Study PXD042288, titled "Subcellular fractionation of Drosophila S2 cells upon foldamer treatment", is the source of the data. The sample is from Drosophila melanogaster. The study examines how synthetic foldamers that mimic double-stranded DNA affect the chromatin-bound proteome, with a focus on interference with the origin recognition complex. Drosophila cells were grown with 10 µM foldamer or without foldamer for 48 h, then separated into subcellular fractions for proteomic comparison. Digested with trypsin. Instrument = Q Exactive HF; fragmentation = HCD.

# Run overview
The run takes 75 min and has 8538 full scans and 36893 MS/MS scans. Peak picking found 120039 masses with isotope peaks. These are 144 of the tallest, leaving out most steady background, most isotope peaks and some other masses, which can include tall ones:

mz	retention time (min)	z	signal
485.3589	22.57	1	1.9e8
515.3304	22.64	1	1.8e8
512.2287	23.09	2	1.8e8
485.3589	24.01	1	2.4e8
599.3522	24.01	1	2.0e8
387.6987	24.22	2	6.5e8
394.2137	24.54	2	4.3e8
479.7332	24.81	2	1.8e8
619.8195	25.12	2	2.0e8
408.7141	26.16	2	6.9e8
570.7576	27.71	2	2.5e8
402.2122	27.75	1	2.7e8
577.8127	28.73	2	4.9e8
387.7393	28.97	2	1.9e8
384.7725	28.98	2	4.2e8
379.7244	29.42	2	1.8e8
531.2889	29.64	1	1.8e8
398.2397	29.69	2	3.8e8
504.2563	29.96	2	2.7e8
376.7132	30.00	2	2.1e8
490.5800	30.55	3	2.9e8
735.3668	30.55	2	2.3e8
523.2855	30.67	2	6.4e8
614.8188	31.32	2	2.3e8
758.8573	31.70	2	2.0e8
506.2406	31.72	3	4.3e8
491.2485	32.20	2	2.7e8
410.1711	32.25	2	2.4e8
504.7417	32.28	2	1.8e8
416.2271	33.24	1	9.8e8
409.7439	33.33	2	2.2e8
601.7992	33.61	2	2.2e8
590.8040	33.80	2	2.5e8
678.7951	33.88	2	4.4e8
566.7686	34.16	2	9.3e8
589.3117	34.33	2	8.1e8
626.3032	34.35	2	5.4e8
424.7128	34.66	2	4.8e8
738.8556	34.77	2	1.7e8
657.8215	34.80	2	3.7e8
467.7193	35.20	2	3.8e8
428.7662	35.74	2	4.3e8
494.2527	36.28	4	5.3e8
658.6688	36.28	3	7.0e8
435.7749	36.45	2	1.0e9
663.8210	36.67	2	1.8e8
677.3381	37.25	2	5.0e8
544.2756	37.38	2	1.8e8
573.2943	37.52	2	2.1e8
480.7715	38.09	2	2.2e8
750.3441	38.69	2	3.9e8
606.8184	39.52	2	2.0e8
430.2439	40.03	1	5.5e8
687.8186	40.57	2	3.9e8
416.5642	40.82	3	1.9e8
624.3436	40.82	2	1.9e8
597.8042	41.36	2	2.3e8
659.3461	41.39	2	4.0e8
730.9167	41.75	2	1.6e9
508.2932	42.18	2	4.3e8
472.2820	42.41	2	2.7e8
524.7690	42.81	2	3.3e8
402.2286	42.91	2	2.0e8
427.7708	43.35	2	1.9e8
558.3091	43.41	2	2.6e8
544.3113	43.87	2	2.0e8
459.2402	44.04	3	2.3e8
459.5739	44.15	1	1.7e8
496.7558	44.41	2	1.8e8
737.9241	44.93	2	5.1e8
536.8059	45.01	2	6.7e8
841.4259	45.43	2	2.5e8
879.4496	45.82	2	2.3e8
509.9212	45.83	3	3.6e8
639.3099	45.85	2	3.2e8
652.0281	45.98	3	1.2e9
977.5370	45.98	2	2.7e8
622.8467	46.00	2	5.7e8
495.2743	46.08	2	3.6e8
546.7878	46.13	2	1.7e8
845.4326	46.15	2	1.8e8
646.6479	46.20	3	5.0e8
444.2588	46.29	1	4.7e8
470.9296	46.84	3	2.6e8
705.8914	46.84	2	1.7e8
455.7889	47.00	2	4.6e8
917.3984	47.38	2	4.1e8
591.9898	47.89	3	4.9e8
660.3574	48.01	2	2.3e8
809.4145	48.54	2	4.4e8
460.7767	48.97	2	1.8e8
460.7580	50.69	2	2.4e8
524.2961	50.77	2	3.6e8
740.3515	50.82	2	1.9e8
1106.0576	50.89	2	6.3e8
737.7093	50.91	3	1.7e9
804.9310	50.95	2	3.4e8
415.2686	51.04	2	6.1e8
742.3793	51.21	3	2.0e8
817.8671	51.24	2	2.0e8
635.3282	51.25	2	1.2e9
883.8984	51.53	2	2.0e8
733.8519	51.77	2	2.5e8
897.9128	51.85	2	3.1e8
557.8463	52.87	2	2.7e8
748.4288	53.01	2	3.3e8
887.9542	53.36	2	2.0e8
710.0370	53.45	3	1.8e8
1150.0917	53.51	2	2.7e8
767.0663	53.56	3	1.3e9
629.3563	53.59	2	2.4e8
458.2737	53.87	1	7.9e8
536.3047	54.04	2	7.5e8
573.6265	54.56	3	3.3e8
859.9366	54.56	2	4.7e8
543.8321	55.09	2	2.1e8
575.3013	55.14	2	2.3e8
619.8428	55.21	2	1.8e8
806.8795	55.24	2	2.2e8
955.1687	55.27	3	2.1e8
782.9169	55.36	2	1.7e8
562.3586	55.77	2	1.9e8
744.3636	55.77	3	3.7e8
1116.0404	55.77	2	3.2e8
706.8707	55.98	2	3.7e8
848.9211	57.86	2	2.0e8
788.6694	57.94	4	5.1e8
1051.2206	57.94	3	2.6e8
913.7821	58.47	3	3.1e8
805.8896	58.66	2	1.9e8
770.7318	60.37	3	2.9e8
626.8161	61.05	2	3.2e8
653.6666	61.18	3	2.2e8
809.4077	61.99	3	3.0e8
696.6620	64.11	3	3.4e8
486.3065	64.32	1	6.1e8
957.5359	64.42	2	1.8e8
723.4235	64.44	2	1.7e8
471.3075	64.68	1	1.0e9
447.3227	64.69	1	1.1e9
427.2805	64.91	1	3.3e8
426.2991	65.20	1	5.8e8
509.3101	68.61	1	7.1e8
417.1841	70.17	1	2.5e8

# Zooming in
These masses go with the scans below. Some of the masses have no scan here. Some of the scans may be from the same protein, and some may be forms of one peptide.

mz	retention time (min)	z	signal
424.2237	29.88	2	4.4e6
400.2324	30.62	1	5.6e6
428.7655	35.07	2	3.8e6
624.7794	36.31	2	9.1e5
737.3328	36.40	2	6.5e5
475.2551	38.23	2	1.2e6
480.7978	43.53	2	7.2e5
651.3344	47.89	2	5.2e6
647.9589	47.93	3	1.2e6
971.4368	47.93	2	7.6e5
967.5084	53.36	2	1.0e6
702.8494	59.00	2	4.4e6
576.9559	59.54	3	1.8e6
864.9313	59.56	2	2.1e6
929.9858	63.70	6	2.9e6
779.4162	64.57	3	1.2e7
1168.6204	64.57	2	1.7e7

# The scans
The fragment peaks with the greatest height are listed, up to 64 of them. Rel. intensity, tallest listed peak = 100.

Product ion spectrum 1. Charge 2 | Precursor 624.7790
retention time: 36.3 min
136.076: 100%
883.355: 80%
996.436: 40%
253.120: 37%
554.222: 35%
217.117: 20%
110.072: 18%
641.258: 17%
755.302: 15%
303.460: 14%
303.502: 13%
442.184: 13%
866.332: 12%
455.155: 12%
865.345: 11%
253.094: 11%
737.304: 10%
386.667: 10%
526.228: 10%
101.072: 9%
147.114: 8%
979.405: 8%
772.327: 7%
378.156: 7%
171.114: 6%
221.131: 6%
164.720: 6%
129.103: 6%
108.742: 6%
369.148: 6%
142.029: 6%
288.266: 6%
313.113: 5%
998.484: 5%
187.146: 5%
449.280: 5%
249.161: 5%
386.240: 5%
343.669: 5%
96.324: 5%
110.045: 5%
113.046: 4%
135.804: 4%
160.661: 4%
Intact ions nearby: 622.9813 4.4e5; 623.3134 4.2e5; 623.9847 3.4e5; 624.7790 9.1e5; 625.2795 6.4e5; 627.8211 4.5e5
Call: DHSDVSNQLYA (99%)
Source protein: V-type proton ATPase subunit B (Vha55, P31409)
Fragment matches: y2 = 253.120 | b2 = 253.094 | b4 = 455.155 | b5 = 554.222 | b6 = 641.258 | b7 = 755.302 | b7++ = 378.156 | b8 = 883.355 | b8++ = 442.184 | b9 = 996.436 | b7-H2O = 737.304 | b7-H2O++ = 369.148 | b8-H2O = 865.345 | b8-NH3 = 866.332 | b9-NH3 = 979.405 | a5 = 526.228 | imm. Q = 101.072 | imm. H = 110.072 | imm. Y = 136.076

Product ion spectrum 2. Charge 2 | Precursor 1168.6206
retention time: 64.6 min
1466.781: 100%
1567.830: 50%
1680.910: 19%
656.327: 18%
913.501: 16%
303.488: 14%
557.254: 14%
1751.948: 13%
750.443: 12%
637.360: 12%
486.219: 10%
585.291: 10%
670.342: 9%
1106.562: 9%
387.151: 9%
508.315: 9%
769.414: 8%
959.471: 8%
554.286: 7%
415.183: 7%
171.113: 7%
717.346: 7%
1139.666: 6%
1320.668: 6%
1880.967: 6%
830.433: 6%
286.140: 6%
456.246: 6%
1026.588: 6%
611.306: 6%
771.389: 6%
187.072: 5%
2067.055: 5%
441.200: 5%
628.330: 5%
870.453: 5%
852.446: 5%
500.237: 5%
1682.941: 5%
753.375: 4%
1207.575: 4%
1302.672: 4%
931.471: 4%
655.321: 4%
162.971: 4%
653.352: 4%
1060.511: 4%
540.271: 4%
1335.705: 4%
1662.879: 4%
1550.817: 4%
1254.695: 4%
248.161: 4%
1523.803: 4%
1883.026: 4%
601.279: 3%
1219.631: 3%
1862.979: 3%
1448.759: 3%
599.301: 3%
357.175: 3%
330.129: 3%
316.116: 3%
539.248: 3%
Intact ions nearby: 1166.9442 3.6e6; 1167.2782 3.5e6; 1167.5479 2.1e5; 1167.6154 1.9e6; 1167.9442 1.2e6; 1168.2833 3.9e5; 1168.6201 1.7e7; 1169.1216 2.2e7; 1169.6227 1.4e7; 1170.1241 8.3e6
Call: AVVGEEALTPDDLLYLEFLTK (99%)
Source protein: V-type proton ATPase subunit B (Vha55, P31409)
Fragment matches: y2 = 248.161 | y4 = 508.315 | y5 = 637.360 | y6 = 750.443 | y7 = 913.501 | y8 = 1026.588 | y9 = 1139.666 | y10 = 1254.695 | y12 = 1466.781 | y13 = 1567.830 | y14 = 1680.910 | y15 = 1751.948 | y18 = 2067.055 | b2 = 171.113 | b5 = 456.246 | b6 = 585.291 | b7 = 656.327 | b8 = 769.414 | b9 = 870.453 | y12-H2O = 1448.759 | y13-NH3 = 1550.817 | y16-H2O = 1862.979 | b9-H2O = 852.446 | a7 = 628.330 | GE internal = 187.072 | VGE internal = 286.140 | GEE internal = 316.116 | EEA internal = 330.129 | GEEA internal = 387.151 | VGEE internal = 415.183 | PDDL internal = 441.200 | PDDLL internal = 554.286 | PDDLLY internal = 717.346

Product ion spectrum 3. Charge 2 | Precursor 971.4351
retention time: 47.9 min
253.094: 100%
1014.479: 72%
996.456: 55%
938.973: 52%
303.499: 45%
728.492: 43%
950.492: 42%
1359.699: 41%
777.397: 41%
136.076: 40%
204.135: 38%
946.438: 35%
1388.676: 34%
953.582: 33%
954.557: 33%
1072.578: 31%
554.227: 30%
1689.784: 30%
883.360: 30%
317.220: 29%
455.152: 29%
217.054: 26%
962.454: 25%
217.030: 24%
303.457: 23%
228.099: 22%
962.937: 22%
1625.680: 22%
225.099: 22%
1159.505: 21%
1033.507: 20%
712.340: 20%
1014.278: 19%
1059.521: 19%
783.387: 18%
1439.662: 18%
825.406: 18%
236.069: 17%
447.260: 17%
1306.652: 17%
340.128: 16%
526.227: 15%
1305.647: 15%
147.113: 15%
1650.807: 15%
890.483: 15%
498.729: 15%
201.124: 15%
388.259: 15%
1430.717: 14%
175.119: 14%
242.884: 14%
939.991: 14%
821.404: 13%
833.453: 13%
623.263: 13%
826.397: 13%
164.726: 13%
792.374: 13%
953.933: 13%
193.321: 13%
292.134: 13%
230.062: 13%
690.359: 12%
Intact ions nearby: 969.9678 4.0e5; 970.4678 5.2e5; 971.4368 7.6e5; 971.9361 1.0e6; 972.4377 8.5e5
Compared with scan 1, this peptide measures about 693.31 Da heavier. Recurring here: that scan's b2, b4, b5, b8 and b9. Shifted by that mass: scan 1's y2 to 946.438 (y8 here).
Call: DHSDVSNQLYAC[+58.0055]YAIGK (90%)
Source protein: V-type proton ATPase subunit B (Vha55, P31409)
Fragment matches: y1 = 147.113 | y2 = 204.135 | y3 = 317.220 | y4 = 388.259 | y6 = 712.340 | y7 = 783.387 | y8 = 946.438 | y9 = 1059.521 | y12 = 1388.676 | y15 = 1689.784 | b2 = 253.094 | b3 = 340.128 | b4 = 455.152 | b5 = 554.227 | b8 = 883.360 | b9 = 996.456 | b9++ = 498.729 | b10 = 1159.505 | b14 = 1625.680 | a2 = 225.099 | a5 = 526.227 | p-H2O++ = 962.454 | p-NH3++ = 962.937 | imm. Y = 136.076

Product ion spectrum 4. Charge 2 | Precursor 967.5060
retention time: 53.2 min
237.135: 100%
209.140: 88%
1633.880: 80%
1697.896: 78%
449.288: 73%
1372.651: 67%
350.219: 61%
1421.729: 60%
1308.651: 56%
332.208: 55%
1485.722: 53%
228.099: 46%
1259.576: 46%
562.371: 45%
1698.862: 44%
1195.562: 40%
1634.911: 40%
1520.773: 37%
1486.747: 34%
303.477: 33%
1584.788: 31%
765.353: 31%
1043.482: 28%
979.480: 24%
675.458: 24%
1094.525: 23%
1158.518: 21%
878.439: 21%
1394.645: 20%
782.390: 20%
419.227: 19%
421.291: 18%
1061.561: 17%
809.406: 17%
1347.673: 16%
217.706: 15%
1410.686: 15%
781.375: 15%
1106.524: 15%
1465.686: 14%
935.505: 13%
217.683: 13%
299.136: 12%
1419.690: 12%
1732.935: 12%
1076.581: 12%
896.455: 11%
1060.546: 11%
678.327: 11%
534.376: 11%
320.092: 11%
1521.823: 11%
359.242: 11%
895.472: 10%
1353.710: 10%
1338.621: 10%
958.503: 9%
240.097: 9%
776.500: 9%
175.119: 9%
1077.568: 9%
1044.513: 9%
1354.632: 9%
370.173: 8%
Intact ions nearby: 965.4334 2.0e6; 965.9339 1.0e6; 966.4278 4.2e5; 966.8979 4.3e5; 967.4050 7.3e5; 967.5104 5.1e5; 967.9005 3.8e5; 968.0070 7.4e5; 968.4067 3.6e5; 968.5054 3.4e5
Call: HVLVILTDM[+15.9949]SSYAEALR (99%)
Source protein: V-type proton ATPase subunit B (Vha55, P31409)
Fragment matches: y1 = 175.119 | y3 = 359.242 | y7 = 809.406 | y8 = 896.455 | y9 = 1043.482 | y10 = 1158.518 | y11 = 1259.576 | y12 = 1372.651 | y13 = 1485.722 | y14 = 1584.788 | y15 = 1697.896 | b2 = 237.135 | b3 = 350.219 | b4 = 449.288 | b5 = 562.371 | b6 = 675.458 | b7 = 776.500 | y8-H2O = 878.439 | y9-CH4SO = 979.480 | y11-CH4SO = 1195.562 | y12-CH4SO = 1308.651 | y12-H2O = 1354.632 | y13-CH4SO = 1421.729 | y15-CH4SO = 1633.880 | b3-H2O = 332.208 | a2 = 209.140 | a4 = 421.291 | a5 = 534.376 | p-CH4SO++ = 935.505 | p-H2O++ = 958.503

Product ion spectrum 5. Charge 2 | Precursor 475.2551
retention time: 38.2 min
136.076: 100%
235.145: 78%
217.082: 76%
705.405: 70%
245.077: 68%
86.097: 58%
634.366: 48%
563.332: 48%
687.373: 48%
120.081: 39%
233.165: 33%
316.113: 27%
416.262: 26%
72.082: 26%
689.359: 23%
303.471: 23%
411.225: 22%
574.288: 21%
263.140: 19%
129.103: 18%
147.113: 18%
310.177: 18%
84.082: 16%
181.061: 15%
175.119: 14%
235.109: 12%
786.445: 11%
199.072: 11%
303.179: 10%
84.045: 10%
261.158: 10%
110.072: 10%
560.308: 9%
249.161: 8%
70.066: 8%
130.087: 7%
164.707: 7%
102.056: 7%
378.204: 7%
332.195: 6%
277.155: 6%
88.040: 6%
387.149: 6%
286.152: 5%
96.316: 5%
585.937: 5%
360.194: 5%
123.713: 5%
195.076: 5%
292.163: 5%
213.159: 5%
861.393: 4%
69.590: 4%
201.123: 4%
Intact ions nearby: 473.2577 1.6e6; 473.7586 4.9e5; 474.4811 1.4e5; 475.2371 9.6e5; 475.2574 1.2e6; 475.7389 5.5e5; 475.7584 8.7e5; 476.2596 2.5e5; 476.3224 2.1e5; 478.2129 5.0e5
Call: YVIYTYK (99%)
Source protein: Glia maturation factor (GMF, Q9VJL6)
Fragment matches: y1 = 147.113 | y2 = 310.177 | y3 = 411.225 | y4 = 574.288 | y5 = 687.373 | y6 = 786.445 | b2 = 263.140 | y1-H2O = 129.103 | y1-NH3 = 130.087 | a2 = 235.145 | IYT-H2O internal = 360.194 | IYT internal = 378.204 | imm. V = 72.082 | imm. K-NH3 = 84.082 | imm. L/I = 86.097 | imm. Y = 136.076
Looks chimeric with: DEAAFLQR, 2+, precursor 475.24. Ions: y1 = 175.119 | b2 = 245.077 | y2 = 303.179 | b3 = 316.113 | b4 = 387.149 | y3 = 416.262 | y4 = 563.332 | y5 = 634.366 | y6 = 705.405

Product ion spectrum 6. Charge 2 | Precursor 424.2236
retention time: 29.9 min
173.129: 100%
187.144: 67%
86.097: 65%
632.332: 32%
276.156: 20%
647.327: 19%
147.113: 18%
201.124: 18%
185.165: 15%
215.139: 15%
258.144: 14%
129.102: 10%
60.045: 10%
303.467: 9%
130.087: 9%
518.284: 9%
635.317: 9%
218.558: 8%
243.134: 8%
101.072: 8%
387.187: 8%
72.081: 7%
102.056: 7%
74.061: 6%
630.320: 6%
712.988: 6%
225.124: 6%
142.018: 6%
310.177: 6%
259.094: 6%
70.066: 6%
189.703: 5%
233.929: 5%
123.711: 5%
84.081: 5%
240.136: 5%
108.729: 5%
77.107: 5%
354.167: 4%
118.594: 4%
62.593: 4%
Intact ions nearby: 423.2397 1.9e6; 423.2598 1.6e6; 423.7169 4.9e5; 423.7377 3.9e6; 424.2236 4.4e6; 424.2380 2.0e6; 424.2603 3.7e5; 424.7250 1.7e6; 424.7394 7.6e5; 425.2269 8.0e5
Call: SLEIEEK (75%)
Fragment matches: y1 = 147.113 | y2 = 276.156 | y4 = 518.284 | y5 = 647.327 | b2 = 201.124 | y1-H2O = 129.102 | y1-NH3 = 130.087 | y2-H2O = 258.144 | y3-H2O = 387.187 | a1 = 60.045 | a2 = 173.129 | LE-CO internal = 215.139 | LE-H2O internal = 225.124 | LE internal = 243.134 | EE internal = 259.094 | imm. K-NH3 = 84.081 | imm. L/I = 86.097 | imm. E = 102.056

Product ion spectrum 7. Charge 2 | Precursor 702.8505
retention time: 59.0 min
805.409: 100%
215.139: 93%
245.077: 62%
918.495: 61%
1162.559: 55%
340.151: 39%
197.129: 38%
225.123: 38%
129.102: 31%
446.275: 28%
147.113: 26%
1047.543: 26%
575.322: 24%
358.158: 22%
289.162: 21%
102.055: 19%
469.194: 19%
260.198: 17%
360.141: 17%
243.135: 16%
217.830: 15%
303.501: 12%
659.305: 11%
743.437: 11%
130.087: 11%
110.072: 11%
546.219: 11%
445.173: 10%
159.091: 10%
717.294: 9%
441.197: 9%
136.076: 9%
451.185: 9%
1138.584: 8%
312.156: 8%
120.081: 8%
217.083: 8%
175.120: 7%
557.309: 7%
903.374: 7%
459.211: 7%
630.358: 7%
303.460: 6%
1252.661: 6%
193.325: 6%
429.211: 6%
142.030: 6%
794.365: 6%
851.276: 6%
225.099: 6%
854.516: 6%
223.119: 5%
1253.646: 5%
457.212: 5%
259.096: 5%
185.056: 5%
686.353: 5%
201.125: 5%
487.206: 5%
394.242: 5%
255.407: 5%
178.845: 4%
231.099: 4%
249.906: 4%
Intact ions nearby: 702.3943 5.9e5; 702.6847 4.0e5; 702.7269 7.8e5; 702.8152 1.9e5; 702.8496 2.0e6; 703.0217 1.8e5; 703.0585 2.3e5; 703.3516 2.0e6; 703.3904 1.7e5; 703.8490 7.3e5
Call: ELDELTEEWLK (99%)
Source protein: Glia maturation factor (GMF, Q9VJL6)
Fragment matches: y1 = 147.113 | y2 = 260.198 | y3 = 446.275 | y4 = 575.322 | y6 = 805.409 | y7 = 918.495 | y8 = 1047.543 | y9 = 1162.559 | b2 = 243.135 | b3 = 358.158 | b4 = 487.206 | y1-H2O = 129.102 | y1-NH3 = 130.087 | y4-H2O = 557.309 | y5-H2O = 686.353 | b2-H2O = 225.123 | b3-H2O = 340.151 | b4-H2O = 469.194 | a1 = 102.055 | a2 = 215.139 | a4 = 459.211 | DE-CO internal = 217.083 | TE internal = 231.099 | DE internal = 245.077 | TEE internal = 360.141 | EWL internal = 429.211 | EEW internal = 445.173 | TEEW internal = 546.219 | imm. W = 159.091

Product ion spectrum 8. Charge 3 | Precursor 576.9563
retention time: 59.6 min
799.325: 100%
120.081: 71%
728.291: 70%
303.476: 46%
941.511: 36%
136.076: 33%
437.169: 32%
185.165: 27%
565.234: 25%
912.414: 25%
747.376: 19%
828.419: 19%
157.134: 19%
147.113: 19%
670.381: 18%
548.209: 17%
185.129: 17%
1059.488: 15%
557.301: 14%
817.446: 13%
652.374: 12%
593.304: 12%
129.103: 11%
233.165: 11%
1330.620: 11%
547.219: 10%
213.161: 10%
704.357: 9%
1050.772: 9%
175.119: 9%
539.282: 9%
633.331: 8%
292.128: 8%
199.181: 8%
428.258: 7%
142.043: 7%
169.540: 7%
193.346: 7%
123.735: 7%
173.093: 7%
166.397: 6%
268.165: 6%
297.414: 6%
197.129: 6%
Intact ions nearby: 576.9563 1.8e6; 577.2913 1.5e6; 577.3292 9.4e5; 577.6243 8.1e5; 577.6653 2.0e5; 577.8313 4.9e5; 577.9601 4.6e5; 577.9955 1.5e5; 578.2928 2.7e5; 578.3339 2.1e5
Call: LALTAAEFLAYQC[+58.0055]EK (90%)
Source protein: V-type proton ATPase subunit B (Vha55, P31409)
Fragment matches: y1 = 147.113 | y3 = 437.169 | y4 = 565.234 | y5 = 728.291 | y6 = 799.325 | y7 = 912.414 | y8 = 1059.488 | y11 = 1330.620 | b2 = 185.129 | b7 = 670.381 | b8 = 817.446 | y1-H2O = 129.103 | y4-H2O = 547.219 | y4-NH3 = 548.209 | b7-H2O = 652.374 | a2 = 157.134 | TA internal = 173.093 | YQ internal = 292.128 | imm. F = 120.081 | imm. Y = 136.076

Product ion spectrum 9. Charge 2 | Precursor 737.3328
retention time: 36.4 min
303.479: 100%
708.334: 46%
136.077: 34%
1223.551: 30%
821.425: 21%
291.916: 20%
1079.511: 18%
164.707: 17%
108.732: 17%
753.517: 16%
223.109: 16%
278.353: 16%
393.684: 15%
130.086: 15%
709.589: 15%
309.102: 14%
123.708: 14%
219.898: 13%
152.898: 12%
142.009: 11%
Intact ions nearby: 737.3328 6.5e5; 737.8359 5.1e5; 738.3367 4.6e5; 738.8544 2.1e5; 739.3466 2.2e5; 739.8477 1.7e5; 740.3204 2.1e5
Call: YSGSGSNIFNDANK (90%)
Source protein: Gemini, isoform C (gem, A1Z851)
Fragment matches: y6 = 708.334 | y7 = 821.425 | y10 = 1079.511 | y12 = 1223.551 | y1-NH3 = 130.086 | a2 = 223.109 | imm. Y = 136.077

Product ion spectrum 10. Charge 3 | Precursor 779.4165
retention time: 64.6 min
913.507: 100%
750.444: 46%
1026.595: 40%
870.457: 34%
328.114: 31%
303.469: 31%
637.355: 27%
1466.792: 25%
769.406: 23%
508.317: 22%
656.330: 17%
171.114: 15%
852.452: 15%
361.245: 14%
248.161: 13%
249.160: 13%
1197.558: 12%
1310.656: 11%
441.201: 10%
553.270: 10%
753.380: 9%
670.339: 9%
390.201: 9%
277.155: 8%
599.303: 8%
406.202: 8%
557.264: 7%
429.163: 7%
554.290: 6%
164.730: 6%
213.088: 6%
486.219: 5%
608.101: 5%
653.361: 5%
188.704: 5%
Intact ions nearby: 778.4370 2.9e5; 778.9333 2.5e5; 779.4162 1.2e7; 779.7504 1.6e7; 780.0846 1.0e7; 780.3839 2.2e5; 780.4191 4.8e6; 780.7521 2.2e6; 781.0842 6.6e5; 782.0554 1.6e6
Same neutral mass as scan 2, in a different charge state and at about the same time. The peaks in common include scan 2's b9, y2, y4, y5, y6, y7, y8 and y12.
Call: AVVGEEALTPDDLLYLEFLTK (99%)
Source protein: V-type proton ATPase subunit B (Vha55, P31409)
Fragment matches: y2 = 248.161 | y3 = 361.245 | y4 = 508.317 | y5 = 637.355 | y6 = 750.444 | y7 = 913.507 | y8 = 1026.595 | y12 = 1466.792 | b2 = 171.114 | b7 = 656.330 | b8 = 769.406 | b9 = 870.457 | b12 = 1197.558 | b13 = 1310.656 | b9-H2O = 852.452 | PD internal = 213.088 | LY-CO internal = 249.160 | LY internal = 277.155 | PDD internal = 328.114 | LEF internal = 390.201 | YLE internal = 406.202 | TPDD internal = 429.163 | PDDL internal = 441.201 | YLEF internal = 553.270

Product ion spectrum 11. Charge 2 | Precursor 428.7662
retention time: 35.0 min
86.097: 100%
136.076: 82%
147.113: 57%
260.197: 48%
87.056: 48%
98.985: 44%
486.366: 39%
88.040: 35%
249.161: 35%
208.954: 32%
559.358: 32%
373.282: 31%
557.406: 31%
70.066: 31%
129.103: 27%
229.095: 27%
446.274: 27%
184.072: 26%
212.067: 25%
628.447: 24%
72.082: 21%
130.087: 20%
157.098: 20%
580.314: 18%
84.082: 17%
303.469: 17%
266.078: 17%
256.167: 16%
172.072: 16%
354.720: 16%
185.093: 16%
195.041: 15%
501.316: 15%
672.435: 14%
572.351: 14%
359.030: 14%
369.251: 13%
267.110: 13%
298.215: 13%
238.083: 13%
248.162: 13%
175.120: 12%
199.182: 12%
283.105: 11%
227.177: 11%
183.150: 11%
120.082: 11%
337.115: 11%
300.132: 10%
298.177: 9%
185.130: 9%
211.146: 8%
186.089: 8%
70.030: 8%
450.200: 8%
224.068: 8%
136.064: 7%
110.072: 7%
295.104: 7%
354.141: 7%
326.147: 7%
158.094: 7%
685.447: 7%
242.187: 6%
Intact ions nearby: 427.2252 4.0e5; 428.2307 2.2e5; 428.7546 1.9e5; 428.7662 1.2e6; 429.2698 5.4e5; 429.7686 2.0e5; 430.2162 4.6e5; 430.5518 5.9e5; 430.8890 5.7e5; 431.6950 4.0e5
Call: NNAALILK (99%)
Source protein: Glia maturation factor (GMF, Q9VJL6)
Fragment matches: y1 = 147.113 | y2 = 260.197 | y3 = 373.282 | y4 = 486.366 | y5 = 557.406 | y6 = 628.447 | b2 = 229.095 | b3 = 300.132 | y1-H2O = 129.103 | y1-NH3 = 130.087 | y2-H2O = 242.187 | b2-NH3 = 212.067 | b3-NH3 = 283.105 | b4-NH3 = 354.141 | b6-NH3 = 580.314 | a1 = 87.056 | AAL internal = 256.167 | ALI internal = 298.215 | AALI internal = 369.251 | imm. K-NH3 = 84.082 | imm. L/I = 86.097

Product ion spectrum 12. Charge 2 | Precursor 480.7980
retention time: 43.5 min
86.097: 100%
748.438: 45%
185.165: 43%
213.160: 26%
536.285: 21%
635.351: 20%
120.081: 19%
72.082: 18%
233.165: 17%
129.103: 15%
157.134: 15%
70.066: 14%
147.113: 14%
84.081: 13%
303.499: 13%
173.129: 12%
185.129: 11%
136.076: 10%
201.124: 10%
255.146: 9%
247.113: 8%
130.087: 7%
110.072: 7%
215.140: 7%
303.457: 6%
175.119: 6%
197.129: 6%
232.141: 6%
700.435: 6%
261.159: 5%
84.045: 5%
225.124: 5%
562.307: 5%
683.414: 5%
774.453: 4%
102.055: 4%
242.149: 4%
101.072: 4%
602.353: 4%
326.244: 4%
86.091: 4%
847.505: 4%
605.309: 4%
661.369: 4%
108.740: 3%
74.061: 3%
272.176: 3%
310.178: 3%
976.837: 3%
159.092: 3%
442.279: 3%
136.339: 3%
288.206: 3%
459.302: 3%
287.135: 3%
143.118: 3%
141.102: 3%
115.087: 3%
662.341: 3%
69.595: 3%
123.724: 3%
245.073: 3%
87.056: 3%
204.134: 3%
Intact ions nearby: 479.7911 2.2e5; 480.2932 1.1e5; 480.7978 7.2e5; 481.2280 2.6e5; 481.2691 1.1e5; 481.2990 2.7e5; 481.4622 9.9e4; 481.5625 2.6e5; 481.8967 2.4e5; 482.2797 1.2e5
Call: IVLVTYPR (99%)
Source protein: Arouser, isoform A (aru, Q8IPW1)
Fragment matches: y1 = 175.119 | y2 = 272.176 | y4 = 536.285 | y5 = 635.351 | y6 = 748.438 | y7 = 847.505 | b2 = 213.160 | b3 = 326.244 | y2-NH3 = 255.146 | a2 = 185.165 | VT-CO internal = 173.129 | VT internal = 201.124 | imm. P = 70.066 | imm. V = 72.082 | imm. T = 74.061 | imm. L/I = 86.097 | imm. Y = 136.076

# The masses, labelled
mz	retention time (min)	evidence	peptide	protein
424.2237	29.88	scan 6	SLEIEEK (uncertain)	-
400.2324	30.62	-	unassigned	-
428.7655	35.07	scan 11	NNAALILK	GMF
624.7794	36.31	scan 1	DHSDVSNQLYA	Vha55
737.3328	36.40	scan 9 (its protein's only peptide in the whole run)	YSGSGSNIFNDANK	gem (rests on one peptide)
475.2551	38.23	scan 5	YVIYTYK	GMF
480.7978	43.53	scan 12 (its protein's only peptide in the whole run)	IVLVTYPR	aru (rests on one peptide)
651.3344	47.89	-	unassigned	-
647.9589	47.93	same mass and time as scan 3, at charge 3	DHSDVSNQLYAC[+58.0055]YAIGK	Vha55
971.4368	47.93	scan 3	DHSDVSNQLYAC[+58.0055]YAIGK	Vha55
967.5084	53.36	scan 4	HVLVILTDM[+15.9949]SSYAEALR	Vha55
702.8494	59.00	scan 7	ELDELTEEWLK	GMF
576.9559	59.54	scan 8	LALTAAEFLAYQC[+58.0055]EK	Vha55
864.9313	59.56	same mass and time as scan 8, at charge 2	LALTAAEFLAYQC[+58.0055]EK	Vha55
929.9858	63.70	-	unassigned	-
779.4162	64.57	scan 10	AVVGEEALTPDDLLYLEFLTK	Vha55
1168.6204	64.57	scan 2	AVVGEEALTPDDLLYLEFLTK	Vha55

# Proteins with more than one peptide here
- Scans 1, 2, 3, 4, 8 and 10: 5 peptides of V-type proton ATPase subunit B (Vha55, P31409). These scans cover residues 257-288, 394-410 and 417-437 of its 490 residues.
- Scans 5, 7 and 11: 3 peptides of Glia maturation factor (GMF, Q9VJL6). These scans cover residues 27-34, 67-73 and 124-134 of its 138 residues.